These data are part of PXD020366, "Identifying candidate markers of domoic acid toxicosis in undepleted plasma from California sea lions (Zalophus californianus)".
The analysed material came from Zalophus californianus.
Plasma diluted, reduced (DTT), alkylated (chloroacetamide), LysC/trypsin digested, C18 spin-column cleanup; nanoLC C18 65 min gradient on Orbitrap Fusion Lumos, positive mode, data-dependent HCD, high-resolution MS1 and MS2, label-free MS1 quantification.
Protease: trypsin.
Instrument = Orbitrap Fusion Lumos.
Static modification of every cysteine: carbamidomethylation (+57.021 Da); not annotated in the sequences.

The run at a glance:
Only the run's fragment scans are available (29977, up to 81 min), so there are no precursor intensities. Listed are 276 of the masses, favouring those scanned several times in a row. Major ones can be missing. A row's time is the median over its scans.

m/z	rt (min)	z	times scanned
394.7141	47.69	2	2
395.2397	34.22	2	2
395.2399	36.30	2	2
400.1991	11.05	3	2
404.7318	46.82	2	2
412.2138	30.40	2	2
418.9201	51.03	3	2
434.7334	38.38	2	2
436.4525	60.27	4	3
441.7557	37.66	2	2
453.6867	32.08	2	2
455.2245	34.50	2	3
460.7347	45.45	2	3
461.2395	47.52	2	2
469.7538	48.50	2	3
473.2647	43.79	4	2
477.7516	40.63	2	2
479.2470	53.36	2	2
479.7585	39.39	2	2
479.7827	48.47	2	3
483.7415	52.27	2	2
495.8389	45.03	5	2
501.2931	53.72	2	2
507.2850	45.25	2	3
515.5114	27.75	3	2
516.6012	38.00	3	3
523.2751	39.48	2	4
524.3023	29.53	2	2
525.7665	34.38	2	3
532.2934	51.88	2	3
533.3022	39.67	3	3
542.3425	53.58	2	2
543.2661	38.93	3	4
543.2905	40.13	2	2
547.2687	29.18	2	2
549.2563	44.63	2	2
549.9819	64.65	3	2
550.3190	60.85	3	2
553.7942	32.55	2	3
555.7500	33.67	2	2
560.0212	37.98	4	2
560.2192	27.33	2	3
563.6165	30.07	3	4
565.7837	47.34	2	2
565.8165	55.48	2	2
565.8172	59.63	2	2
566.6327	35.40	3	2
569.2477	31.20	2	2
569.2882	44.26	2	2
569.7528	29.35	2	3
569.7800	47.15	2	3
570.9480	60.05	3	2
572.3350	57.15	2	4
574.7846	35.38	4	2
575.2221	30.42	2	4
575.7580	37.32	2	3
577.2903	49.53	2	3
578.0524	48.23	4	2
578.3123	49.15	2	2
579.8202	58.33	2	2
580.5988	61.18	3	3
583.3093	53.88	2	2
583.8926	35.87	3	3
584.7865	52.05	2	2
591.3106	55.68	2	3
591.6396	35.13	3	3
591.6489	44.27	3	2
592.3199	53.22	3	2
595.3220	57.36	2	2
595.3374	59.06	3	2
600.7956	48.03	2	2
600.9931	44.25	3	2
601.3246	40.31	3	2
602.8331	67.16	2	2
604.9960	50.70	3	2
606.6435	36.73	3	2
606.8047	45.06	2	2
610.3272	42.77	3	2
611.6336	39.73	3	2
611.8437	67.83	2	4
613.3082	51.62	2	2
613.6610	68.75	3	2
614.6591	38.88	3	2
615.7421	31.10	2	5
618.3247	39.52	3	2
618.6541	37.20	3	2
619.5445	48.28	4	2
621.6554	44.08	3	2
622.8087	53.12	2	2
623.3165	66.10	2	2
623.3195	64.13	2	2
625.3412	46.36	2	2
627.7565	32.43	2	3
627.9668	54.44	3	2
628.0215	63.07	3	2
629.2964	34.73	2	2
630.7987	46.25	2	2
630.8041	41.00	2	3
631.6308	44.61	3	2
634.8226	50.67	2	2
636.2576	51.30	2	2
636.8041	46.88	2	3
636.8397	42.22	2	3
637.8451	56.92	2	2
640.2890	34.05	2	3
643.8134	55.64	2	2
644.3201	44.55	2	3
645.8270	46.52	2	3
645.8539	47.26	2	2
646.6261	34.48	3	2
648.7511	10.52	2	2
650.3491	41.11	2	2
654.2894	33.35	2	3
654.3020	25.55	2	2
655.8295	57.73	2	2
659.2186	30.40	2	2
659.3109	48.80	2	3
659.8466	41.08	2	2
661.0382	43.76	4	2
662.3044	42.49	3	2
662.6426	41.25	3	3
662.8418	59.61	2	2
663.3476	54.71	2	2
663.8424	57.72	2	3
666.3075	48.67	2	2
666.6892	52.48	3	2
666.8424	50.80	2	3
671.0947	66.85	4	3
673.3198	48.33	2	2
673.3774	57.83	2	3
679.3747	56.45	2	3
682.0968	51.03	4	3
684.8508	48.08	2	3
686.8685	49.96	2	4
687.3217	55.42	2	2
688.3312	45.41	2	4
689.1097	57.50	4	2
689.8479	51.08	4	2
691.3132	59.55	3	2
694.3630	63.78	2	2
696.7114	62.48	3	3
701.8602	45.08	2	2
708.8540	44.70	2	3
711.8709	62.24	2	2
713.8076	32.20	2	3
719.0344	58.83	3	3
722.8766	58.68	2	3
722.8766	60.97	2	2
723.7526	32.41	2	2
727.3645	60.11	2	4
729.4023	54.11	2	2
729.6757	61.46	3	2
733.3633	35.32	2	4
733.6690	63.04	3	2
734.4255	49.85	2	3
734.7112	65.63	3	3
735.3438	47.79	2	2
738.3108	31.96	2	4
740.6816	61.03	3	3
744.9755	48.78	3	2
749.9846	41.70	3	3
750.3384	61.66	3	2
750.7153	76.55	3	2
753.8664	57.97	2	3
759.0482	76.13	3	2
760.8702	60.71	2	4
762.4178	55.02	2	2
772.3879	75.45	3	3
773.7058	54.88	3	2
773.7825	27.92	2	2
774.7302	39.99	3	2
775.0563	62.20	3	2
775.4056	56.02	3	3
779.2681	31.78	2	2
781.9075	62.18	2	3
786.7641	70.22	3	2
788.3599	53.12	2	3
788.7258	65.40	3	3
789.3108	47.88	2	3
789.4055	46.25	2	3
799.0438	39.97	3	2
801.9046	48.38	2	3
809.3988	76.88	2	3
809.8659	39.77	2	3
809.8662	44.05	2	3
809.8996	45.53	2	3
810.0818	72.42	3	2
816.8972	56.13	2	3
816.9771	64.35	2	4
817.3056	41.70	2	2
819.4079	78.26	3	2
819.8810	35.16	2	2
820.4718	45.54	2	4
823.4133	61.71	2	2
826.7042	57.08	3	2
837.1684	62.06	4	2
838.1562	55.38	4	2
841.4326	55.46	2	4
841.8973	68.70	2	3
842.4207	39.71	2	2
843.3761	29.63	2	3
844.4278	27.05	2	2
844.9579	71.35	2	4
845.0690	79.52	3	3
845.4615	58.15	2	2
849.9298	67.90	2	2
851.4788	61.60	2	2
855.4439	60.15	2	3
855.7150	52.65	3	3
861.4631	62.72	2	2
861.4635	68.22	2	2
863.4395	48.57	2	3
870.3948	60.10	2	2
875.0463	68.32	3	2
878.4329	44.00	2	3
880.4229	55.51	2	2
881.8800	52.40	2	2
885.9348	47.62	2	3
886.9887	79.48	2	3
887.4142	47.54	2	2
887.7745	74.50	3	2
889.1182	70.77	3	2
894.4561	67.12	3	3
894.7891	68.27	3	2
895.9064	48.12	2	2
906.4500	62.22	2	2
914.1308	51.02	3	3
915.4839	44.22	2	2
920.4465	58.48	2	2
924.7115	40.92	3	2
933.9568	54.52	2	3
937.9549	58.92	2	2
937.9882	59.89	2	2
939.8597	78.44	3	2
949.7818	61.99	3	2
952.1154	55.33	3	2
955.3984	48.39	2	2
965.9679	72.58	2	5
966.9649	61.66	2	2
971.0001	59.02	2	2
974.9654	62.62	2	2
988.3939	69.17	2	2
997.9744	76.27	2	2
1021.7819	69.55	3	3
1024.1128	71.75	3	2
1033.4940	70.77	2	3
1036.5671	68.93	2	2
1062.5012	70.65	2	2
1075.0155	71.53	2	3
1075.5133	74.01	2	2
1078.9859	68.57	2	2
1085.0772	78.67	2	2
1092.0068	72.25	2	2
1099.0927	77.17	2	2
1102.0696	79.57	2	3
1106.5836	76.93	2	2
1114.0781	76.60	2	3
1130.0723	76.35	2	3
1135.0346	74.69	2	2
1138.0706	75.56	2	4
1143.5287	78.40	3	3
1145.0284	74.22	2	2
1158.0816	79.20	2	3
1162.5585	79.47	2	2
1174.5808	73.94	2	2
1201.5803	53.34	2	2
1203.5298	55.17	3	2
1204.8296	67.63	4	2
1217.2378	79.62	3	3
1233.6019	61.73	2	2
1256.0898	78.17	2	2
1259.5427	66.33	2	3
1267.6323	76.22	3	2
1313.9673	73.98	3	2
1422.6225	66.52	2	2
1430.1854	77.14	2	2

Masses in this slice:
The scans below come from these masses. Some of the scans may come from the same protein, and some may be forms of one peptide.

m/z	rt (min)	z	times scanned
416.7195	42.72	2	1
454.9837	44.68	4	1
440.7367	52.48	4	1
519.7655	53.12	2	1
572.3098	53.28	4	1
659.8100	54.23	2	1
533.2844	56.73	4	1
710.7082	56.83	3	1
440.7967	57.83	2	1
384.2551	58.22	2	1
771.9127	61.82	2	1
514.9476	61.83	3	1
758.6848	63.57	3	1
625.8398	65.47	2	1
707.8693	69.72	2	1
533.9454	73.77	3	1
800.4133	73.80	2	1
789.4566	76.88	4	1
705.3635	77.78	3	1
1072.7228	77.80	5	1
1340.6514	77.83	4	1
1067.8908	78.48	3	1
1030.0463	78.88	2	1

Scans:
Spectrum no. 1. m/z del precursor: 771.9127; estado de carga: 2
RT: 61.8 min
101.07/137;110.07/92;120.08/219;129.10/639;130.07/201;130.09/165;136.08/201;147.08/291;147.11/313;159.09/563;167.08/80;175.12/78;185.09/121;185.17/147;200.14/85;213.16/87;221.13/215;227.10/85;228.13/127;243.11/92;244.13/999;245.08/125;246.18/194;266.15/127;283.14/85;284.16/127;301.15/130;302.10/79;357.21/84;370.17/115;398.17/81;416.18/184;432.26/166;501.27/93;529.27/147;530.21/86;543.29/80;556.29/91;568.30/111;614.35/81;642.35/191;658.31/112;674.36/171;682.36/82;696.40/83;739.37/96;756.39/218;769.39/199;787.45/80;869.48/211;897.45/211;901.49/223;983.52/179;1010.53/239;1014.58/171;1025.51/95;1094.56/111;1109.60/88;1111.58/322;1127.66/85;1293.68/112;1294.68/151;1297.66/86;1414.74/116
Annotation: y1 +K at 147.11 | y2 +V at 246.18 | y3 +W at 432.26 | y5 +NQ at 674.36 | y6 +I at 787.45 | y7 +N at 901.49 | y8 +L at 1014.58 | y9 +L at 1127.66 | y12 +GDD at 1414.74 | b3 +KGD at 301.15 | b4 +D at 416.18 | b5 +L at 529.27 | b6 +L at 642.35 | b7 +N at 756.39 | b8 +I at 869.48 | b9 +N at 983.52 | b10 +Q at 1111.58 | b10^2 at 556.29 | b11 +W at 1297.66 | y1-H2O at 129.10 | y1-NH3 at 130.09 | y4-NH3 at 543.29 | b3-H2O at 283.14 | b4-H2O at 398.17 | b7-NH3 at 739.37 | b10-NH3 at 1094.56 | a5 at 501.27 | a6 at 614.35 | internal-LN-CO at 200.14 | internal-LN at 228.13 | internal-NQ at 243.11 | immonium Q at 101.07 | immonium W at 159.09
Possible identities:
- KGDDLLNINQWVK: 90%
From: Alpha-2-antiplasmin isoform X1 (SERPINF2, A0A6J2B382)

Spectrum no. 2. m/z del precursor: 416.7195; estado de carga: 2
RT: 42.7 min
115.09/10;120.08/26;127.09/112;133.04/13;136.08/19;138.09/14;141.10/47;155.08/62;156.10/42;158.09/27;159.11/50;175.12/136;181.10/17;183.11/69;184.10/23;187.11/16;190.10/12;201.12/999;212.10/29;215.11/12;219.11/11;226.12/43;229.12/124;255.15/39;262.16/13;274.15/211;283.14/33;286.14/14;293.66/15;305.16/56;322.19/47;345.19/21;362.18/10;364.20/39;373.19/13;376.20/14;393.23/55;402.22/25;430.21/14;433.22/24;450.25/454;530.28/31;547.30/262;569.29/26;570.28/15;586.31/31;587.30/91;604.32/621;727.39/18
Annotation: y1 +R at 175.12 | y2 +F at 322.19 | y3 +A at 393.23 | y4 +G at 450.25 | y5 +P at 547.30 | y5^2 at 274.15 | y6 +G at 604.32 | b2 +DL at 229.12 | b3 +G at 286.14 | y1-NH3 at 158.09 | y2-NH3 at 305.16 | y3-NH3 at 376.20 | y4-NH3 at 433.22 | y5-NH3 at 530.28 | y6-NH3 at 587.30 | a2 at 201.12 | internal-GP-CO at 127.09 | internal-GP at 155.08 | internal-GPG at 212.10 | internal-AF at 219.11 | internal-PGA at 226.12 | internal-GPGA at 283.14 | internal-PGAF at 373.19 | immonium F at 120.08
Possible identities:
- DLGPGAFR: 99%
From: Alpha-2-antiplasmin isoform X1 (SERPINF2, A0A6J2B382)

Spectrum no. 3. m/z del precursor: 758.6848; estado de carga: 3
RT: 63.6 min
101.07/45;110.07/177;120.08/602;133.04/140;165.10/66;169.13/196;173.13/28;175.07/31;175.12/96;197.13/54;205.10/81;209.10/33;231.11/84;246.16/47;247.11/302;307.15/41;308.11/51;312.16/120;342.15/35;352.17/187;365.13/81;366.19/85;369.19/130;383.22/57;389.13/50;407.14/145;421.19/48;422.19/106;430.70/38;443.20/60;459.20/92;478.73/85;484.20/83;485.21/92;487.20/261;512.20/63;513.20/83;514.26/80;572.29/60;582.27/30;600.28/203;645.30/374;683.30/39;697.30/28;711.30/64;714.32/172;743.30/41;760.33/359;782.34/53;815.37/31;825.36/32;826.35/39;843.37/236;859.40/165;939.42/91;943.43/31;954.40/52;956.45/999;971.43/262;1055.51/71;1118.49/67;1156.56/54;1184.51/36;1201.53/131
Annotation: y1 +R at 175.12 | y2 +A at 246.16 | y3 +H at 383.22 | y4 +M at 514.26 | y5 +M at 645.30 | y6 +D at 760.33 | y7 +V at 859.40 | y8 +P at 956.45 | y8^2 at 478.73 | y9 +V at 1055.51 | y10 +T at 1156.56 | b4 at 487.20 | b5 +L at 600.28 | b6 +N at 714.32 | b7 +E at 843.37 | b7^2 at 422.19 | b8 +Q at 971.43 | b9 +F at 1118.49 | y3-NH3 at 366.19 | y6-NH3 at 743.30 | y8-NH3 at 939.42 | b5-H2O at 582.27 | b6-NH3 at 697.30 | b7-H2O at 825.36 | b7-NH3 at 826.35 | b8-NH3 at 954.40 | b10-H2O at 1201.53 | a2 at 175.07 | a4 at 459.20 | a5 at 572.29 | a7 at 815.37 | a8 at 943.43 | internal-VP-CO at 169.13 | internal-VP at 197.13 | internal-HA at 209.10 | internal-PVD at 312.16 | internal-PVDM at 443.20 | internal-PVDMMH at 711.30 | immonium Q at 101.07 | immonium H at 110.07 | immonium F at 120.08
Possible identities:
- DSFHLNEQFTVPVDMMHAR: 99%
From: Alpha-2-antiplasmin isoform X1 (SERPINF2, A0A6J2B382)

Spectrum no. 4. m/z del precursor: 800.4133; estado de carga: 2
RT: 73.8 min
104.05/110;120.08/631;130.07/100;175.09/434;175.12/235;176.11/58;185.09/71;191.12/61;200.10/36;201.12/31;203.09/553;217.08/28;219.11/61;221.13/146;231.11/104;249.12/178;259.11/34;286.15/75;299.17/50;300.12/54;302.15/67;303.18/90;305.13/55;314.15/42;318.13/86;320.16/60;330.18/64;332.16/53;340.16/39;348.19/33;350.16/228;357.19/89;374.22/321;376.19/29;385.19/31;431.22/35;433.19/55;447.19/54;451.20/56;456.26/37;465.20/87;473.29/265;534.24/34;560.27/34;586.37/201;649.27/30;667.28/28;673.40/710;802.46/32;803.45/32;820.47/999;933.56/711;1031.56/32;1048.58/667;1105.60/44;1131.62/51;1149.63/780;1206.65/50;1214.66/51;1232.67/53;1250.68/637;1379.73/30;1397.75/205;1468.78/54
Annotation: y1 +R at 175.12 | y2 +Q at 303.18 | y3 +A at 374.22 | y4 +V at 473.29 | y5 +L at 586.37 | y6 +S at 673.40 | y7 +F at 820.47 | y8 +L at 933.56 | y9 +D at 1048.58 | y10 +T at 1149.63 | y11 +T at 1250.68 | y12 +F at 1397.75 | y13 +A at 1468.78 | b2 +MA at 203.09 | b3 +F at 350.16 | b4 +T at 451.20 | b6 +TD at 667.28 | y2-NH3 at 286.15 | y3-NH3 at 357.19 | y4-NH3 at 456.26 | y7-H2O at 802.46 | y7-NH3 at 803.45 | y9-NH3 at 1031.56 | y10-H2O at 1131.62 | y11-H2O at 1232.67 | y12-H2O at 1379.73 | b4-H2O at 433.19 | b5-H2O at 534.24 | b6-H2O at 649.27 | a2 at 175.09 | internal-AF-CO at 191.12 | internal-AQ at 200.10 | internal-SL at 201.12 | internal-TD at 217.08 | internal-AF at 219.11 | internal-FT-CO at 221.13 | internal-FT-H2O at 231.11 | internal-FT at 249.12 | internal-VAQ at 299.17 | internal-TTD-H2O at 300.12 | internal-AFT-H2O at 302.15 | internal-TTD at 318.13 | internal-AFT at 320.16 | internal-LFS at 348.19 | internal-DLF at 376.19 | internal-TTDL at 431.22 | internal-FTTD at 465.20 | immonium M at 104.05 | immonium F at 120.08
Possible identities:
- MAFTTDLFSLVAQR: 99%
From: Alpha-2-antiplasmin isoform X1 (SERPINF2, A0A6J2B382)

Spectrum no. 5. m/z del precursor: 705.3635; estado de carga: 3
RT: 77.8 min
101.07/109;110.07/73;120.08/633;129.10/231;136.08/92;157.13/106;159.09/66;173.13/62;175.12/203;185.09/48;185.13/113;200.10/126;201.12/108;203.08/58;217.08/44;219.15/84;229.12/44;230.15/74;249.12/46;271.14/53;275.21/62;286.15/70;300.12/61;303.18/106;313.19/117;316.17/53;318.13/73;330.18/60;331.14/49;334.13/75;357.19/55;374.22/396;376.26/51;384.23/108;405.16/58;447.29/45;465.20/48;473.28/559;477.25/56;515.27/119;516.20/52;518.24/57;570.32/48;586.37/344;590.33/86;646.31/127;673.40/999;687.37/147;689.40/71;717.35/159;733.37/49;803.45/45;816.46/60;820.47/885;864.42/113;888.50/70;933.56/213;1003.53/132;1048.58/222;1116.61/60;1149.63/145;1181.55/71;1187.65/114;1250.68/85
Relative to scan 4, this peptide measures about 514.26 Da heavier. The peaks in common include that scan's y4, y5, y6, y7, y8, y9, y10 and y11. Shifted by that mass: that scan's b2 to 717.35 (b7 here), b3 to 864.42 (b8 here), b6 to 1181.55 (b11 here).
Annotation: y1 +R at 175.12 | y2 +Q at 303.18 | y3 +A at 374.22 | y4 +V at 473.28 | y5 +L at 586.37 | y6 +S at 673.40 | y7 +F at 820.47 | y8 +L at 933.56 | y9 +D at 1048.58 | y10 +T at 1149.63 | y11 +T at 1250.68 | b2 +LA at 185.13 | b3 +Q at 313.19 | b4 +A at 384.23 | b5 +M at 515.27 | b6 +M at 646.31 | b7 +A at 717.35 | b8 +F at 864.42 | b11 +TTD at 1181.55 | y2-NH3 at 286.15 | y3-NH3 at 357.19 | y7-NH3 at 803.45 | a2 at 157.13 | internal-SL-CO at 173.13 | internal-AQ at 200.10 | internal-SL at 201.12 | internal-AM at 203.08 | internal-TD at 217.08 | internal-DL at 229.12 | internal-FT at 249.12 | internal-AQA at 271.14 | internal-TTD-H2O at 300.12 | internal-TTD at 318.13 | internal-QAM at 331.14 | internal-AMM at 334.13 | internal-AMMA at 405.16 | internal-FTTD at 465.20 | immonium Q at 101.07 | immonium F at 120.08
Possible identities:
- LAQAMMAFTTDLFSLVAQR: 99%
From: Alpha-2-antiplasmin isoform X1 (SERPINF2, A0A6J2B382)

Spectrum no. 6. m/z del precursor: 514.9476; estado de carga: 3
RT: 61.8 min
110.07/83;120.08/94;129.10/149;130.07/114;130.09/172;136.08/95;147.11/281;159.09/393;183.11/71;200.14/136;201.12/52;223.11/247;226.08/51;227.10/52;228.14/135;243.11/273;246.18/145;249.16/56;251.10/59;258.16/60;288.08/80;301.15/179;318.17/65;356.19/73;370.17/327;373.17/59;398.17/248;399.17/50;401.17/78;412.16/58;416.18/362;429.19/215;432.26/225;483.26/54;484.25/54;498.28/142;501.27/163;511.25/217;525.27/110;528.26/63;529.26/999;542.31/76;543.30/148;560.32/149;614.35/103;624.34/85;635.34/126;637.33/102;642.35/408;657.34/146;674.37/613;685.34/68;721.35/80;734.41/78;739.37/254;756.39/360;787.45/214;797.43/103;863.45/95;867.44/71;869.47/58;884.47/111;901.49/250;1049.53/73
The same neutral mass as scan 1, in a different charge state and at about the same time. Shared peaks include that scan's b7, b8, y1, y2, y3, y5, y6 and y7.
Annotation: y1 +K at 147.11 | y2 +V at 246.18 | y3 +W at 432.26 | y4 +Q at 560.32 | y5 +N at 674.37 | y6 +I at 787.45 | y7 +N at 901.49 | b3 +KGD at 301.15 | b4 +D at 416.18 | b5 +L at 529.26 | b6 +L at 642.35 | b7 +N at 756.39 | b8 +I at 869.47 | y1-H2O at 129.10 | y1-NH3 at 130.09 | y4-NH3 at 543.30 | y5-NH3 at 657.34 | y7-NH3 at 884.47 | b4-H2O at 398.17 | b5-H2O at 511.25 | b6-H2O at 624.34 | b7-NH3 at 739.37 | b9-H2O^2 at 483.26 | a5 at 501.27 | a6 at 614.35 | internal-LN-CO at 200.14 | internal-LN at 228.14 | internal-NQ at 243.11 | internal-GDD at 288.08 | internal-INQ at 356.19 | internal-GDDL at 401.17 | internal-NQW at 429.19 | internal-NQWV at 528.26 | immonium W at 159.09
Possible identities:
- KGDDLLNINQWVK: 99%
From: Alpha-2-antiplasmin isoform X1 (SERPINF2, A0A6J2B382)
Likely interfering peptide: SYFPESWLWEVHHVSR, charge 4, m/z 515.50; its peaks: b2 at 251.10 | y4 at 498.28 | y5 at 635.34 | y6 at 734.41 | y7 at 863.45 | y8 at 1049.53

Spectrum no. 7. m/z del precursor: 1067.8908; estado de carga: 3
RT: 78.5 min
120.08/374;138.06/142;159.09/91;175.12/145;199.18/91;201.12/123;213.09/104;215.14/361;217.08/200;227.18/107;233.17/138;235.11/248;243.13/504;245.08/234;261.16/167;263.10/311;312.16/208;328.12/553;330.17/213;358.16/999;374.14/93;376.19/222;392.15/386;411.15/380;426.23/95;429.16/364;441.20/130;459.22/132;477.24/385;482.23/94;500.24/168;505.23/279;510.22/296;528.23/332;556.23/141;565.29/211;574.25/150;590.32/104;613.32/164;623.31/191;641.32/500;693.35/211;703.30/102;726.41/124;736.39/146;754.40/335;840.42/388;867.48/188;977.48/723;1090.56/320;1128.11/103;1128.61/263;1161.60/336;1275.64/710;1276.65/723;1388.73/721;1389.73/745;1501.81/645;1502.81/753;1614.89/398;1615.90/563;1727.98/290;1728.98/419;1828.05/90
Annotation: y1 +R at 175.12 | y4 +GFW at 565.29 | y5 +Q at 693.35 | y6 +F at 840.42 | y7 +H at 977.48 | y8 +I at 1090.56 | y9 +A at 1161.60 | y10 +N at 1275.64 | y11 +L at 1388.73 | y12 +L at 1501.81 | y13 +L at 1614.89 | y14 +L at 1727.98 | y19^2 at 1128.11 | b2 +IE at 243.13 | b3 +D at 358.16 | b4 +F at 505.23 | a2 at 215.14 | a3 at 330.17 | a4 at 477.24 | internal-LL-CO at 199.18 | internal-LS at 201.12 | internal-PD at 213.09 | internal-SE at 217.08 | internal-LL at 227.18 | internal-FL-CO at 233.17 | internal-DF-CO at 235.11 | internal-ED at 245.08 | internal-FL at 261.16 | internal-DF at 263.10 | internal-PDD at 328.12 | internal-EDF-H2O at 374.14 | internal-DFL at 376.19 | internal-EDF at 392.15 | internal-PDDT at 429.16 | internal-LPDD at 441.20 | internal-PDDTV at 528.23 | internal-PDDTVL at 641.32 | immonium F at 120.08 | immonium W at 159.09 | y19^2 iso1 at 1128.61 | y10 iso1 at 1276.65 | y11 iso1 at 1389.73 | y12 iso1 at 1502.81 | y13 iso1 at 1615.90 | y14 iso1 at 1728.98
Possible identities:
- IEDFLSELPDDTVLLLLNAIHFQGFWR: 99%
From: Alpha-2-antiplasmin isoform X1 (SERPINF2, A0A6J2B382)

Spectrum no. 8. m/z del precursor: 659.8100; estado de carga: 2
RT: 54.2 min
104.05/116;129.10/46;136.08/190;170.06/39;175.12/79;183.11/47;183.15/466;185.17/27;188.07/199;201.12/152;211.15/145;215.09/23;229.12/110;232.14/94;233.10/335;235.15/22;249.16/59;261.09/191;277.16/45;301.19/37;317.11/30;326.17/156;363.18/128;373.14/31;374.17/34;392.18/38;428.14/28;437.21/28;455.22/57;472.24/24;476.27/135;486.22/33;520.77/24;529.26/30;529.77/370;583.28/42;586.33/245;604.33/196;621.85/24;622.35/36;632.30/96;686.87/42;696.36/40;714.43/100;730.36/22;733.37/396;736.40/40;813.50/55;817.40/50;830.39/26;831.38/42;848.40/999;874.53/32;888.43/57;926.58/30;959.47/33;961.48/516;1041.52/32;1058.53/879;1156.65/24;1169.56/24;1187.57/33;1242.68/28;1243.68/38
Annotation: y1 +R at 175.12 | y2 +G at 232.14 | y3 +M at 363.18 | y4 +L at 476.27 | y5 +Q at 604.33 | y6 +E at 733.37 | y7 +D at 848.40 | y8 +L at 961.48 | y9 +P at 1058.53 | y9^2 at 529.77 | y10 +E at 1187.57 | b2 +ME at 261.09 | y7-H2O at 830.39 | y7-NH3 at 831.38 | y8-H2O^2 at 472.24 | y9-NH3 at 1041.52 | y9-H2O^2 at 520.77 | y10-H2O at 1169.56 | a2 at 233.10 | internal-PL-CO at 183.15 | internal-LD-CO at 201.12 | internal-PL at 211.15 | internal-LD at 229.12 | internal-PLD at 326.17 | internal-DEQ at 373.14 | internal-EPLD at 455.22 | internal-LDEQ at 486.22 | internal-PLDEQ at 583.28 | internal-PLDEQL at 696.36 | immonium M at 104.05
Possible identities:
- MEPLDEQLMGR: 99%
From: Alpha-2-antiplasmin isoform X1 (SERPINF2, A0A6J2B382)

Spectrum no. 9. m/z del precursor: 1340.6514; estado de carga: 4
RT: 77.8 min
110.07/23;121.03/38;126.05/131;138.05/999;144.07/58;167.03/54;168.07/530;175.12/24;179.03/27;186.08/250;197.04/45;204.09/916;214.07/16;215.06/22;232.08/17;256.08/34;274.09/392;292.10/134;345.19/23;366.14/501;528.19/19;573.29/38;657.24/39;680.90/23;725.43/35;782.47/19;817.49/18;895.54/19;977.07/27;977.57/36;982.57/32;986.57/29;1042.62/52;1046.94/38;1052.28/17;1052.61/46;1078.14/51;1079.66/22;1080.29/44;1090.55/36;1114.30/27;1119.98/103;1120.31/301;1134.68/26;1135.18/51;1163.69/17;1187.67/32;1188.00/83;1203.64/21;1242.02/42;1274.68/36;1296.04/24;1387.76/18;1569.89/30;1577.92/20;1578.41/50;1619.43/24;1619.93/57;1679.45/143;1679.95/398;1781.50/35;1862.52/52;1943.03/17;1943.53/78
Annotation: y1 +R at 175.12 | b3 +STR at 345.19 | b8 at 895.54 | b9 +S at 982.57 | b14^2 at 725.43 | b16^2 +LA at 817.49 | b20^2 at 1042.62 | b21^2 +A at 1078.14 | b22^2 +L at 1134.68 | b13-H2O^2 at 680.90 | b19-H2O^2 at 977.07 | b19-NH3^2 at 977.57 | oxonium HexNAc fragment at 138.05 | oxonium HexNAc fragment at 144.07 | oxonium HexNAc-2H2O at 168.07 | oxonium HexNAc-H2O at 186.08 | oxonium HexNAc at 204.09 | oxonium NeuAc-H2O at 274.09 | oxonium NeuAc at 292.10 | oxonium HexHexNAc at 366.14 | oxonium Hex2HexNAc at 528.19 | oxonium HexHexNAcNeuAc at 657.24 | Y0^3 at 1052.28 | Y1^3 at 1119.98 | Y2^3 at 1187.67 | Y0^2 at 1577.92 | Y1^2 at 1679.45 | immonium H at 110.07 | Y0^3 iso1 at 1052.61 | Y1^3 iso1 at 1120.31 | b22^2 iso1 at 1135.18 | Y2^3 iso1 at 1188.00 | Y0^2 iso1 at 1578.41 | Y1^2 iso1 at 1679.95
Possible identities:
- STRPNLILSPLSVALALSHLALGAQN[Glycan:HexNAc4Hex5NeuAc2]QTLR: 90%
From: Alpha-2-antiplasmin isoform X1 (SERPINF2, A0A6J2B382)

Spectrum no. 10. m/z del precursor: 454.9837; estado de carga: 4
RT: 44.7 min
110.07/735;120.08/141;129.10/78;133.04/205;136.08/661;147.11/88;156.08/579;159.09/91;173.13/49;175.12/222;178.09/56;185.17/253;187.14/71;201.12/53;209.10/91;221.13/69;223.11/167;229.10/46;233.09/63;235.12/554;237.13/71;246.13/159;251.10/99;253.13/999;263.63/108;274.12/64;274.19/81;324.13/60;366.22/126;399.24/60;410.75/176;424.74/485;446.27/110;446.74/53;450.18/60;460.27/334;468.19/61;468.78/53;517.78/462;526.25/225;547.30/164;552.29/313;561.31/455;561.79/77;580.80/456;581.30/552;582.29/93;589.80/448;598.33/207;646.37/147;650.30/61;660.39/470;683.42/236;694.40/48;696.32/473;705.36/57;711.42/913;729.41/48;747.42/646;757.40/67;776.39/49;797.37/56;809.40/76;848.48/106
Annotation: y1 +H at 156.08 | y2 +P at 253.13 | y3 +L at 366.22 | y4 +C at 526.25 | y4^2 at 263.63 | b3 +RLE at 399.24 | b5 +QA at 598.33 | b6 +L at 711.42 | b7 +H at 848.48 | b7^2 at 424.74 | b8^2 +A at 460.27 | b9^2 +D at 517.78 | b11^2 +SG at 589.80 | y2-H2O at 235.12 | b10-H2O^2 at 552.29 | b11-H2O^2 at 580.80 | a6 at 683.42 | internal-HA at 209.10 | internal-LC-CO at 246.13 | internal-LC at 274.12 | internal-HAD at 324.13 | immonium H at 110.07 | immonium C(cam) at 133.04 | b11-H2O^2 iso1 at 581.30
Possible identities:
- RLEQALHADSGLCLPH: 99%
From: Alpha-2-antiplasmin isoform X1 (SERPINF2, A0A6J2B382)

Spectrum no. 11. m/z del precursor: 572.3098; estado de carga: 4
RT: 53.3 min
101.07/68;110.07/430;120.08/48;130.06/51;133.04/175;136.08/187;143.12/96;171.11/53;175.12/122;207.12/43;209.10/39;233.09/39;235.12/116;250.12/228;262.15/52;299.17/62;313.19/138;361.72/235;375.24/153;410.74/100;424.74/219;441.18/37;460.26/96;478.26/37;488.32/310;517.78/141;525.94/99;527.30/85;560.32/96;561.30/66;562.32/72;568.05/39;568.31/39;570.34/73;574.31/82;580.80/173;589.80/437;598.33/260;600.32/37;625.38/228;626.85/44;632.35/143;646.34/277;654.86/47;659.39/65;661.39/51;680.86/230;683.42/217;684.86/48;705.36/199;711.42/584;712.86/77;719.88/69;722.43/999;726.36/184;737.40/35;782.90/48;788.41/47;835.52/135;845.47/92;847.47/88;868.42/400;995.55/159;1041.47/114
Against scan 10, the neutral mass is about 469.30 Da heavier. The peaks in common include scan 10's b5, b6, b7^2, b8^2, b9^2 and b11^2. Moved by the same mass: that scan's y1 to 625.38 (y5 here), y2 to 722.43 (y6 here), y3 to 835.52 (y7 here), y4 to 995.55 (y8 here).
Annotation: y1 +R at 175.12 | y2 +S at 262.15 | y3 +L at 375.24 | y4 +L at 488.32 | y5 +H at 625.38 | y5^2 at 313.19 | y6 +P at 722.43 | y6^2 at 361.72 | y7 +L at 835.52 | y8 +C at 995.55 | y11^2 +SGL at 626.85 | y13^2 +AD at 719.88 | y14^2 +H at 788.41 | y14^3 at 525.94 | b4 at 527.30 | b5 +A at 598.33 | b6 +L at 711.42 | b7^2 +H at 424.74 | b8^2 +A at 460.26 | b9^2 +D at 517.78 | b10^2 +S at 561.30 | b11^2 +G at 589.80 | b12^2 +L at 646.34 | b13^2 +C at 726.36 | b14^2 +L at 782.90 | b11-H2O^2 at 580.80 | a5 at 570.34 | a6 at 683.42 | precursor-NH3^4 at 568.05 | internal-GL-CO at 143.12 | internal-GL at 171.11 | internal-PH-CO at 207.12 | internal-HA at 209.10 | internal-PH at 235.12 | immonium Q at 101.07 | immonium H at 110.07 | immonium C(cam) at 133.04 | precursor-NH3^4 iso1 at 568.31
Possible identities:
- RLEQALHADSGLCLPHLLSR: 99%
From: Alpha-2-antiplasmin isoform X1 (SERPINF2, A0A6J2B382)

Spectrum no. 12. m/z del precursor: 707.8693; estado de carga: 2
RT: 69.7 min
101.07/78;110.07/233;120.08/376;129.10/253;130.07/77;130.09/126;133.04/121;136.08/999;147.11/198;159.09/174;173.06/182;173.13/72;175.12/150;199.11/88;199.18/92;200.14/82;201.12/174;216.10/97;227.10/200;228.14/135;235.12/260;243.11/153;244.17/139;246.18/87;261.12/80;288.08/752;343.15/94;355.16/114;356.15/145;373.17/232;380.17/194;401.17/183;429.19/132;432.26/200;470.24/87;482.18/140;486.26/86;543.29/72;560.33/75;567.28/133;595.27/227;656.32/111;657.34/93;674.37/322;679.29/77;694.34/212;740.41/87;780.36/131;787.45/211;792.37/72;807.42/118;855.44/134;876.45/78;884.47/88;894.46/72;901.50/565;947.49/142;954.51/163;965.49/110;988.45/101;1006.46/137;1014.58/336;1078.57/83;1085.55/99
Compared with scan 1, the neutral mass is about 128.09 Da lighter. Recurring here: scan 1's y1, y2, y3, y5, y6, y7 and y8. Moved by the same mass: scan 1's b4 to 288.08 (b3 here), b5 to 401.17 (b4 here).
Annotation: y1 +K at 147.11 | y2 +V at 246.18 | y3 +W at 432.26 | y5 +NQ at 674.37 | y6 +I at 787.45 | y7 +N at 901.50 | y8 +L at 1014.58 | b2 +GD at 173.06 | b3 +D at 288.08 | b4 +L at 401.17 | y1-H2O at 129.10 | y1-NH3 at 130.09 | y4-NH3 at 543.29 | y5-NH3 at 657.34 | y7-NH3 at 884.47 | a4 at 373.17 | internal-NQW at 429.19 | internal-NINQ at 470.24 | immonium Q at 101.07 | immonium W at 159.09
Possible identities:
- GDDLLNINQWVK: 99%
From: Alpha-2-antiplasmin isoform X1 (SERPINF2, A0A6J2B382)

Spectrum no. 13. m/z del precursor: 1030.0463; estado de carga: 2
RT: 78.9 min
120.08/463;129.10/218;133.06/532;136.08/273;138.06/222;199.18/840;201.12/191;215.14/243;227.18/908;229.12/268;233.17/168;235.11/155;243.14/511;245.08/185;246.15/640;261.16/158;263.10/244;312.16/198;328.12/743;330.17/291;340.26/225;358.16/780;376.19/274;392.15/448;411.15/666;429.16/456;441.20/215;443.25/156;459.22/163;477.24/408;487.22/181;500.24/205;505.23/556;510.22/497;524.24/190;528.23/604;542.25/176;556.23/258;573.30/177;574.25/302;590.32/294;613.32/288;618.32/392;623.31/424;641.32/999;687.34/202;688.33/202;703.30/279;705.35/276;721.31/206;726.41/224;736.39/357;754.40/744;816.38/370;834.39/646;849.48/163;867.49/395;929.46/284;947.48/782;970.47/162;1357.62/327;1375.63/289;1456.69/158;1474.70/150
Compared with scan 7, this peptide measures about 1142.57 Da lighter. Shared peaks include scan 7's b2, b3 and b4. Shifted by that mass: scan 7's y11 to 246.15 (y2 here).
Annotation: y1 +N at 133.06 | y2 +L at 246.15 | b2 +IE at 243.14 | b3 +D at 358.16 | b4 +F at 505.23 | b5 +L at 618.32 | b6 +S at 705.35 | b7 +E at 834.39 | b8 +L at 947.48 | b12 at 1375.63 | b13 +V at 1474.70 | y2-NH3 at 229.12 | b4-H2O at 487.22 | b6-H2O at 687.34 | b7-H2O at 816.38 | b8-H2O at 929.46 | b12-H2O at 1357.62 | b13-H2O at 1456.69 | a2 at 215.14 | a3 at 330.17 | a4 at 477.24 | a5 at 590.32 | internal-PDD at 328.12 | internal-LLL at 340.26 | internal-DFL at 376.19 | internal-EDF at 392.15 | internal-PDDT at 429.16 | internal-LPDD at 441.20 | internal-LSEL at 443.25 | internal-PDDTV at 528.23 | internal-PDDTVL at 641.32 | immonium F at 120.08
Possible identities:
- IEDFLSELPDDTVLLLLN: 99%
From: Alpha-2-antiplasmin isoform X1 (SERPINF2, A0A6J2B382)

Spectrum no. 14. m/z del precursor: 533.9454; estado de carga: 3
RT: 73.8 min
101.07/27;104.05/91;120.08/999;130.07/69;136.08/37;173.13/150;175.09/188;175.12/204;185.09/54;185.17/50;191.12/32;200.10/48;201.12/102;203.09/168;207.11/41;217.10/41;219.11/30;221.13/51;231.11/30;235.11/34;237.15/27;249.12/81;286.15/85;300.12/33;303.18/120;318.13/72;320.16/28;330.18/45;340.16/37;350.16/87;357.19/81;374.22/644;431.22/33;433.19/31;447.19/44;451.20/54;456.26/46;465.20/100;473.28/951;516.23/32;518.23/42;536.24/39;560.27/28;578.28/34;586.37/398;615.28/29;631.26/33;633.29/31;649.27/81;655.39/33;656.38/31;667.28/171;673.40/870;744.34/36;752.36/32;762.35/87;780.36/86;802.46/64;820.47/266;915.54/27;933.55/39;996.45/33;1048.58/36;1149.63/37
Same neutral mass as scan 4, at another charge and at about the same time. Recurring here: scan 4's y3, y4, y5, y6, y7, y8, y9 and y10.
Annotation: y1 +R at 175.12 | y2 +Q at 303.18 | y3 +A at 374.22 | y4 +V at 473.28 | y4^2 at 237.15 | y5 +L at 586.37 | y6 +S at 673.40 | y7 +F at 820.47 | y8 +L at 933.55 | y9 +D at 1048.58 | y10 +T at 1149.63 | b2 +MA at 203.09 | b3 +F at 350.16 | b4 +T at 451.20 | b6 +TD at 667.28 | b7 +L at 780.36 | y2-NH3 at 286.15 | y3-NH3 at 357.19 | y4-NH3 at 456.26 | y6-H2O at 655.39 | y6-NH3 at 656.38 | y7-H2O at 802.46 | y8-H2O at 915.54 | b4-H2O at 433.19 | b6-H2O at 649.27 | b7-H2O at 762.35 | b9-H2O at 996.45 | a2 at 175.09 | a7 at 752.36 | internal-SL-CO at 173.13 | internal-AF-CO at 191.12 | internal-AQ at 200.10 | internal-SL at 201.12 | internal-FS-CO at 207.11 | internal-FS-H2O at 217.10 | internal-AF at 219.11 | internal-FT-CO at 221.13 | internal-FT-H2O at 231.11 | internal-FS at 235.11 | internal-FT at 249.12 | internal-TTD-H2O at 300.12 | internal-TTD at 318.13 | internal-AFT at 320.16 | internal-TTDL at 431.22 | internal-FTTD at 465.20 | immonium Q at 101.07 | immonium M at 104.05 | immonium F at 120.08
Possible identities:
- MAFTTDLFSLVAQR: 99%
From: Alpha-2-antiplasmin isoform X1 (SERPINF2, A0A6J2B382)

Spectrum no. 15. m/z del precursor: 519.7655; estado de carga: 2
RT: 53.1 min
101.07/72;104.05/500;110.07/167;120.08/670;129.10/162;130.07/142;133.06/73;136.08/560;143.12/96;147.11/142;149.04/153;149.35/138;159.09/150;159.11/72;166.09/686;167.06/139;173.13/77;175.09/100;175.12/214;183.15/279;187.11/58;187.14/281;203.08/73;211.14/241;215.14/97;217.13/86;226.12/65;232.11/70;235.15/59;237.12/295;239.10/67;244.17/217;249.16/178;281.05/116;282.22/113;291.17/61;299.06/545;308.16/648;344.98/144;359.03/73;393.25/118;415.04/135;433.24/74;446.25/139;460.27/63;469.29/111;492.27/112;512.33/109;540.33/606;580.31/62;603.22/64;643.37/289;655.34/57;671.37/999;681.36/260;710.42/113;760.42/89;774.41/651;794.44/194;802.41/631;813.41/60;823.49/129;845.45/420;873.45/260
Annotation: y1 +F at 166.09 | y2 +A at 237.12 | b4 at 469.29 | b4^2 at 235.15 | b5 +A at 540.33 | b6 +M at 671.37 | b7 +M at 802.41 | b8 +A at 873.45 | a5 at 512.33 | a6 at 643.37 | a7 at 774.41 | a8 at 845.45 | immonium Q at 101.07 | immonium M at 104.05 | immonium F at 120.08
Possible identities:
- RLAQAMMAF: 98%
From: Alpha-2-antiplasmin isoform X1 (SERPINF2, A0A6J2B382)

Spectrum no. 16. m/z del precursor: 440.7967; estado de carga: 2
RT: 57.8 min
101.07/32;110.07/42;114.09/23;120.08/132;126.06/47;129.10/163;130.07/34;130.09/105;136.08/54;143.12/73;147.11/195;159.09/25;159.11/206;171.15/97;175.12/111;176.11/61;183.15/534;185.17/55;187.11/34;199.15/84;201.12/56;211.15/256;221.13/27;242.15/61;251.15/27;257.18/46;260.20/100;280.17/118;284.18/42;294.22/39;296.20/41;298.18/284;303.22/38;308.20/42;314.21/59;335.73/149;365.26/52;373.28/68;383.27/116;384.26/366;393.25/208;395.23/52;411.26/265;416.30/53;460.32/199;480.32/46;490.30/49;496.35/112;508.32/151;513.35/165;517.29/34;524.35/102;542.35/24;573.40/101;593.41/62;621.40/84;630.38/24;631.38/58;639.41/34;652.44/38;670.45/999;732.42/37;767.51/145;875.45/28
Annotation: y1 +K at 147.11 | y2 +L at 260.20 | y3 +L at 373.28 | y4 +S at 460.32 | y5 +L at 573.40 | y6 +P at 670.45 | y6^2 at 335.73 | y7 +P at 767.51 | y7^2 at 384.26 | b2 +LP at 211.15 | b3 +P at 308.20 | b5 +LS at 508.32 | b6 +L at 621.40 | y1-H2O at 129.10 | y1-NH3 at 130.09 | y6-H2O at 652.44 | b5-H2O at 490.30 | a2 at 183.15 | a5 at 480.32 | a6 at 593.41 | internal-LS at 201.12 | internal-PLS-H2O at 280.17 | internal-LSL-H2O at 296.20 | internal-PLS at 298.18 | internal-LSL at 314.21 | internal-PPLS at 395.23 | internal-PLSL at 411.26 | internal-PLSLL at 524.35
Possible identities:
- LPPLSLLK: 99%
From: Alpha-2-antiplasmin isoform X1 (SERPINF2, A0A6J2B382)

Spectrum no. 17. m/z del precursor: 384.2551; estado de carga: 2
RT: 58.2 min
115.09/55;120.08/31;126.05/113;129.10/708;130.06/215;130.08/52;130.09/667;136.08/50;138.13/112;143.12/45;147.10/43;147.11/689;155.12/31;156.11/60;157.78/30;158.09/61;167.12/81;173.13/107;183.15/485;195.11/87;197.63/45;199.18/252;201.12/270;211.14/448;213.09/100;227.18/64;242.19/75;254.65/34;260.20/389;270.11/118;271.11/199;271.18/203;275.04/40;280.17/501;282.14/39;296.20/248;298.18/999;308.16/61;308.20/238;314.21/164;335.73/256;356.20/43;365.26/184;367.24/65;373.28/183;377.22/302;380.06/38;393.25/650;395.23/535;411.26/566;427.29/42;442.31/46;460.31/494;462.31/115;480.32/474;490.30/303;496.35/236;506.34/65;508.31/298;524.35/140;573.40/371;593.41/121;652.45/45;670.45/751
Compared with scan 16, this peptide measures about 113.08 Da lighter. Shared peaks include that scan's y1, y2, y3, y4, y5, y6 and y6^2. Shifted by that mass: that scan's b3 to 195.11 (b2 here), b5 to 395.23 (b4 here), b6 to 508.31 (b5 here).
Annotation: y1 +K at 147.11 | y2 +L at 260.20 | y3 +L at 373.28 | y4 +S at 460.31 | y5 +L at 573.40 | y6 +P at 670.45 | y6^2 at 335.73 | b2 +PP at 195.11 | b3 +L at 308.20 | b4 +S at 395.23 | b5 +L at 508.31 | y1-H2O at 129.10 | y1-NH3 at 130.09 | y2-H2O at 242.19 | y4-H2O at 442.31 | y6-H2O at 652.45 | b4-H2O at 377.22 | b5-H2O at 490.30 | a2 at 167.12 | a4 at 367.24 | a5 at 480.32 | internal-PLS-H2O at 280.17 | internal-LSL-H2O at 296.20 | internal-PLS at 298.18 | internal-LSL at 314.21 | internal-PLSL at 411.26 | internal-LSLL at 427.29 | internal-PLSLL at 524.35
Possible identities:
- PPLSLLK: 99%
From: Alpha-2-antiplasmin isoform X1 (SERPINF2, A0A6J2B382)

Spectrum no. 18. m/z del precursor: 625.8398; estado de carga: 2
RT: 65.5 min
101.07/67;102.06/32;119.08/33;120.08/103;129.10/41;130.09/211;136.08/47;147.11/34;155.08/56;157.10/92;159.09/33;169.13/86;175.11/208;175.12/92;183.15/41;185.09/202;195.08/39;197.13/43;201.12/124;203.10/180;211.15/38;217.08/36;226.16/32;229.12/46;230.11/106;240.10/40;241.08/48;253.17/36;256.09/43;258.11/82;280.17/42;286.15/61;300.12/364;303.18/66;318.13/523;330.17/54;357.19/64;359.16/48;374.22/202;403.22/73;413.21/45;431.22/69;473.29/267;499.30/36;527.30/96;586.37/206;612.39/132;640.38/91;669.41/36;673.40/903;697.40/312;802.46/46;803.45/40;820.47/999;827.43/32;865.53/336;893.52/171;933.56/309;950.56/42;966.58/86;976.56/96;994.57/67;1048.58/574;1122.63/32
Against scan 4, the neutral mass is about 349.15 Da lighter. The peaks in common include that scan's y2, y3, y4, y5, y6, y7, y8 and y9. Moved by the same mass: scan 4's b6 to 318.13 (b3 here).
Annotation: y1 +R at 175.12 | y2 +Q at 303.18 | y3 +A at 374.22 | y4 +V at 473.29 | y5 +L at 586.37 | y6 +S at 673.40 | y7 +F at 820.47 | y8 +L at 933.56 | y9 +D at 1048.58 | b2 +TT at 203.10 | b3 +D at 318.13 | b4 +L at 431.22 | y2-NH3 at 286.15 | y3-NH3 at 357.19 | y7-H2O at 802.46 | y7-NH3 at 803.45 | b2-H2O at 185.09 | b3-H2O at 300.12 | b4-H2O at 413.21 | a2 at 175.11 | a4 at 403.22 | internal-SL at 201.12 | internal-TD at 217.08 | internal-DL at 229.12 | immonium Q at 101.07 | immonium F at 120.08
Possible identities:
- TTDLFSLVAQR: 99%
From: Alpha-2-antiplasmin isoform X1 (SERPINF2, A0A6J2B382)

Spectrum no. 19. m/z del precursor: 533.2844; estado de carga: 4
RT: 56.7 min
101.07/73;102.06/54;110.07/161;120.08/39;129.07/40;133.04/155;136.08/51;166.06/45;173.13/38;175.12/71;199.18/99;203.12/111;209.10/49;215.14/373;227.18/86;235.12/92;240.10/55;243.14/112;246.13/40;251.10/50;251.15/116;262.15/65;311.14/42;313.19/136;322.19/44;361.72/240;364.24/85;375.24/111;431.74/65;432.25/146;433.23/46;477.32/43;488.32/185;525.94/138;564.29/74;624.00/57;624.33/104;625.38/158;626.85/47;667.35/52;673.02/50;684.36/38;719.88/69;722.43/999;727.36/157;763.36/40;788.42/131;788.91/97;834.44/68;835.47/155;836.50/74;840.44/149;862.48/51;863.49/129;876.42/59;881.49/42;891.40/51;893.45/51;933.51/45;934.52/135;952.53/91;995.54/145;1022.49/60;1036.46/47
Relative to scan 11, the neutral mass is about 156.10 Da lighter. The peaks in common include scan 11's y5, y5^2, y6, y6^2, y8, y11^2, y13^2 and y14^3.
Annotation: y1 +R at 175.12 | y2 +S at 262.15 | y3 +L at 375.24 | y4 +L at 488.32 | y5 +H at 625.38 | y5^2 at 313.19 | y6 +P at 722.43 | y6^2 at 361.72 | y8 +CL at 995.54 | y11^2 +SGL at 626.85 | y12^2 +D at 684.36 | y13^2 +A at 719.88 | y14^3 +H at 525.94 | y18^3 at 673.02 | b2 +LE at 243.14 | b10 at 1022.49 | a2 at 215.14 | internal-LL-CO at 199.18 | internal-HA at 209.10 | internal-LL at 227.18 | internal-PH at 235.12 | internal-LH at 251.15 | internal-ALH at 322.19 | internal-HLL at 364.24 | immonium Q at 101.07 | immonium E at 102.06 | immonium H at 110.07 | immonium C(cam) at 133.04
Possible identities:
- LEQALHADSGLCLPHLLSR: 99%
From: Alpha-2-antiplasmin isoform X1 (SERPINF2, A0A6J2B382)

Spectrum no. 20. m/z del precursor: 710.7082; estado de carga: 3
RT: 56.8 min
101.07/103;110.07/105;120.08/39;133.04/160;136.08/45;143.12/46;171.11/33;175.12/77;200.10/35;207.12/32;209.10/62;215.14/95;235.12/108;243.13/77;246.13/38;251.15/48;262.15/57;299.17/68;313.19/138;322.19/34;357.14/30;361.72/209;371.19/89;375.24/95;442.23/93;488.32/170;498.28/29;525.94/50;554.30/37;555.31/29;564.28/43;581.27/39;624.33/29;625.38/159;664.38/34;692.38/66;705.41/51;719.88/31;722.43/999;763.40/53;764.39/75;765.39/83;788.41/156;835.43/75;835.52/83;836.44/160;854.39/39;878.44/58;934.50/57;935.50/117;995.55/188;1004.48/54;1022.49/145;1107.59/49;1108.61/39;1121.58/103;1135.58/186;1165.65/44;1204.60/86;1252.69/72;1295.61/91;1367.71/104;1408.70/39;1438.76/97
The same neutral mass as scan 19, in a different charge state and at about the same time. The peaks in common include that scan's y3, y4, y5, y5^2, y6, y6^2, y8 and y13^2.
Annotation: y1 +R at 175.12 | y2 +S at 262.15 | y3 +L at 375.24 | y4 +L at 488.32 | y5 +H at 625.38 | y5^2 at 313.19 | y6 +P at 722.43 | y6^2 at 361.72 | y7 +L at 835.52 | y8 +C at 995.55 | y8^2 at 498.28 | y10 +GL at 1165.65 | y11 +S at 1252.69 | y12 +D at 1367.71 | y13 +A at 1438.76 | y13^2 at 719.88 | y14^2 +H at 788.41 | b2 +LE at 243.13 | b3 +Q at 371.19 | b4 +A at 442.23 | b5 +L at 555.31 | b6 +H at 692.38 | b8 +AD at 878.44 | b10 +SG at 1022.49 | b11 +L at 1135.58 | b12 +C at 1295.61 | b13 +L at 1408.70 | y6-NH3 at 705.41 | y15-NH3^2 at 836.44 | y17-H2O^2 at 935.50 | b10-H2O at 1004.48 | a2 at 215.14 | a6 at 664.38 | a11 at 1107.59 | internal-GL-CO at 143.12 | internal-GL at 171.11 | internal-QA at 200.10 | internal-PH-CO at 207.12 | internal-HA at 209.10 | internal-PH at 235.12 | internal-LH at 251.15 | internal-ALH at 322.19 | immonium Q at 101.07 | immonium H at 110.07 | immonium C(cam) at 133.04
Possible identities:
- LEQALHADSGLCLPHLLSR: 99%
From: Alpha-2-antiplasmin isoform X1 (SERPINF2, A0A6J2B382)

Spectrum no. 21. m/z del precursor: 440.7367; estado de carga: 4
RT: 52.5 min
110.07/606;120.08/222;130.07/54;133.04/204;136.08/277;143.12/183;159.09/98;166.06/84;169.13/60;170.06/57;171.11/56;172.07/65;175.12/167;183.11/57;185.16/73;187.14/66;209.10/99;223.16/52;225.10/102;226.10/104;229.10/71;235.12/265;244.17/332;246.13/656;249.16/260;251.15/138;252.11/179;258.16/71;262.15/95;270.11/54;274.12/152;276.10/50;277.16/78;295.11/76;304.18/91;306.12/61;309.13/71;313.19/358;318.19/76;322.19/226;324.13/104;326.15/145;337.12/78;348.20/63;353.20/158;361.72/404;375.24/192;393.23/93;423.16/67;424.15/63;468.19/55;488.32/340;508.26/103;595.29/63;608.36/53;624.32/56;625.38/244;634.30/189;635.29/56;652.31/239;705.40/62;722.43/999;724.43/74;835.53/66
Against scan 20, the neutral mass is about 370.19 Da lighter. The peaks in common include that scan's y2, y3, y4, y5, y5^2, y6, y6^2 and y7. Shifted by that mass: scan 20's b6 to 322.19 (b3 here), b8 to 508.26 (b5 here), b10 to 652.31 (b7 here).
Annotation: y1 +R at 175.12 | y2 +S at 262.15 | y3 +L at 375.24 | y4 +L at 488.32 | y5 +H at 625.38 | y5^2 at 313.19 | y6 +P at 722.43 | y6^2 at 361.72 | y7 +L at 835.53 | b3 +ALH at 322.19 | b4 +A at 393.23 | b5 +D at 508.26 | b6 +S at 595.29 | b7 +G at 652.31 | y5-NH3 at 608.36 | y6-NH3 at 705.40 | y6-NH3^2 at 353.20 | b3-H2O at 304.18 | b7-H2O at 634.30 | a7 at 624.32 | internal-GL-CO at 143.12 | internal-GL at 171.11 | internal-HA at 209.10 | internal-LH-CO at 223.16 | internal-PH at 235.12 | internal-LC-CO at 246.13 | internal-LH at 251.15 | internal-LC at 274.12 | internal-HAD at 324.13 | internal-LPH at 348.20 | immonium H at 110.07 | immonium C(cam) at 133.04
Possible identities:
- ALHADSGLCLPHLLSR: 99%
From: Alpha-2-antiplasmin isoform X1 (SERPINF2, A0A6J2B382)

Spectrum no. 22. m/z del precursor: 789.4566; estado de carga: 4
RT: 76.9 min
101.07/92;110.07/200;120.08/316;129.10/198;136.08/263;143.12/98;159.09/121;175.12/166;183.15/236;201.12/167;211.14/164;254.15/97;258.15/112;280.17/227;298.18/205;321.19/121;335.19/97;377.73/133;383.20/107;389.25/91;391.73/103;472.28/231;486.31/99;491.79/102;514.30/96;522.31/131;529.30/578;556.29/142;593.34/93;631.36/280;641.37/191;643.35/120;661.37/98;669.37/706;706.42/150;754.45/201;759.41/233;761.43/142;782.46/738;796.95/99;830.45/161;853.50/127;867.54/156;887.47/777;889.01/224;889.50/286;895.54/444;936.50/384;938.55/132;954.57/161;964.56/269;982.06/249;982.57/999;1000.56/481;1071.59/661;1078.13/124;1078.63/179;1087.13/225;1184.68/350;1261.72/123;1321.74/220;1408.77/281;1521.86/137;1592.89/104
Annotation: y1 +R at 175.12 | y3 +TL at 389.25 | y5 +NQ at 631.36 | y6 +Q at 759.41 | y7 +A at 830.45 | y8 +G at 887.47 | y9 +L at 1000.56 | y10 +A at 1071.59 | y11 +L at 1184.68 | y12 +H at 1321.74 | y12^2 at 661.37 | y13 +S at 1408.77 | y14 +L at 1521.86 | y14^2 at 761.43 | y15 +A at 1592.89 | y15^2 at 796.95 | y16^2 +L at 853.50 | y17^2 +A at 889.01 | y18^2 +V at 938.55 | y19^2 +S at 982.06 | y21^2 +PL at 1087.13 | b5 at 556.29 | b6 +L at 669.37 | b6^2 at 335.19 | b7 +I at 782.46 | b7^2 at 391.73 | b8 +L at 895.54 | b9 +S at 982.57 | b9^2 at 491.79 | b21^2 at 1078.13 | b9-H2O at 964.56 | b12-H2O at 1261.72 | a6 at 641.37 | a8 at 867.54 | a9 at 954.57 | internal-PL-CO at 183.15 | internal-LS at 201.12 | internal-PL at 211.14 | internal-SVA at 258.15 | internal-LSP-H2O at 280.17 | internal-LSP at 298.18 | immonium Q at 101.07 | immonium H at 110.07 | b21^2 iso1 at 1078.63
Possible identities:
- STRPNLILSPLSVALALSHLALGAQNQTLR: 99%
From: Alpha-2-antiplasmin isoform X1 (SERPINF2, A0A6J2B382)

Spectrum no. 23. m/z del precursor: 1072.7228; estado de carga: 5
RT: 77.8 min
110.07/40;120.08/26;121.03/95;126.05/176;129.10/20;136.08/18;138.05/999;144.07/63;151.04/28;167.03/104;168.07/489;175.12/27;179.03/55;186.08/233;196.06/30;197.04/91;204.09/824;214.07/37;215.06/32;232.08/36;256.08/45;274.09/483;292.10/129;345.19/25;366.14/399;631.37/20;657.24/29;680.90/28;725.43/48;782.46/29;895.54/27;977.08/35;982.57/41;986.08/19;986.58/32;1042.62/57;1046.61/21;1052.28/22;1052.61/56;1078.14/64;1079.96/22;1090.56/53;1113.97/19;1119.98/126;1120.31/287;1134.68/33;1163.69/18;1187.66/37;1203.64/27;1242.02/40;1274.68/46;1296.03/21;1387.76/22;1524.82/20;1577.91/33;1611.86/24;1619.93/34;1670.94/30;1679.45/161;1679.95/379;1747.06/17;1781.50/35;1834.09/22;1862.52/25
Annotation: y1 +R at 175.12 | b3 +STR at 345.19 | b7 at 782.46 | b8 +L at 895.54 | b9 +S at 982.57 | b14^2 at 725.43 | b17 +LAL at 1747.06 | b18 +S at 1834.09 | b19^2 +H at 986.08 | b20^2 +L at 1042.62 | b21^2 +A at 1078.14 | b22^2 +L at 1134.68 | b12-H2O^2 at 631.37 | b13-H2O^2 at 680.90 | b19-H2O^2 at 977.08 | oxonium HexNAc fragment at 138.05 | oxonium HexNAc fragment at 144.07 | oxonium HexNAc-2H2O at 168.07 | oxonium HexNAc-H2O at 186.08 | oxonium HexNAc at 204.09 | oxonium NeuAc-H2O at 274.09 | oxonium NeuAc at 292.10 | oxonium HexHexNAc at 366.14 | oxonium HexHexNAcNeuAc at 657.24 | Y0^3 at 1052.28 | Y1^3 at 1119.98 | Y2^3 at 1187.66 | Y0^2 at 1577.91 | Y1^2 at 1679.45 | immonium H at 110.07 | b19^2 iso1 at 986.58 | Y0^3 iso1 at 1052.61 | Y1^3 iso1 at 1120.31 | Y1^2 iso1 at 1679.95
Possible identities:
- STRPNLILSPLSVALALSHLALGAQN[Glycan:HexNAc4Hex5NeuAc2]QTLR: 90%
From: Alpha-2-antiplasmin isoform X1 (SERPINF2, A0A6J2B382)

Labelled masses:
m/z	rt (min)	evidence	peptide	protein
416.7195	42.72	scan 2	DLGPGAFR	SERPINF2
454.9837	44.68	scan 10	RLEQALHADSGLCLPH	SERPINF2
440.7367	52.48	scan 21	ALHADSGLCLPHLLSR	SERPINF2
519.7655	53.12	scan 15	RLAQAMMAF	SERPINF2
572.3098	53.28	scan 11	RLEQALHADSGLCLPHLLSR	SERPINF2
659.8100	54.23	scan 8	MEPLDEQLMGR	SERPINF2
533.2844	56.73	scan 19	LEQALHADSGLCLPHLLSR	SERPINF2
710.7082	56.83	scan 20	LEQALHADSGLCLPHLLSR	SERPINF2
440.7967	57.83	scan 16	LPPLSLLK	SERPINF2
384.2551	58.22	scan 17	PPLSLLK	SERPINF2
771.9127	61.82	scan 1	KGDDLLNINQWVK	SERPINF2
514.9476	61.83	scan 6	KGDDLLNINQWVK	SERPINF2
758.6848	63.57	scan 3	DSFHLNEQFTVPVDMMHAR	SERPINF2
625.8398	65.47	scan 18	TTDLFSLVAQR	SERPINF2
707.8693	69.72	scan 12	GDDLLNINQWVK	SERPINF2
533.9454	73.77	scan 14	MAFTTDLFSLVAQR	SERPINF2
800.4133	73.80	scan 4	MAFTTDLFSLVAQR	SERPINF2
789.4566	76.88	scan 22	STRPNLILSPLSVALALSHLALGAQNQTLR	SERPINF2
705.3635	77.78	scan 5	LAQAMMAFTTDLFSLVAQR	SERPINF2
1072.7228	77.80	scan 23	STRPNLILSPLSVALALSHLALGAQN[Glycan:HexNAc4Hex5NeuAc2]QTLR	SERPINF2
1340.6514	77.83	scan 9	STRPNLILSPLSVALALSHLALGAQN[Glycan:HexNAc4Hex5NeuAc2]QTLR	SERPINF2
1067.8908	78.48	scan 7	IEDFLSELPDDTVLLLLNAIHFQGFWR	SERPINF2
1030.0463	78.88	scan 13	IEDFLSELPDDTVLLLLN	SERPINF2

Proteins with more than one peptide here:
- Scans 1, 2, 3, 4, 5, 6, 7, 8, 9, 10, 11, 12, 13, 14, 15, 16, 17, 18, 19, 20, 21, 22 and 23: 18 peptides of Alpha-2-antiplasmin isoform X1 (SERPINF2, A0A6J2B382). These scans cover residues 125-135, 141-148, 178-247, 251-258, 294-306, 313-339 and 350-368 of its 588 residues.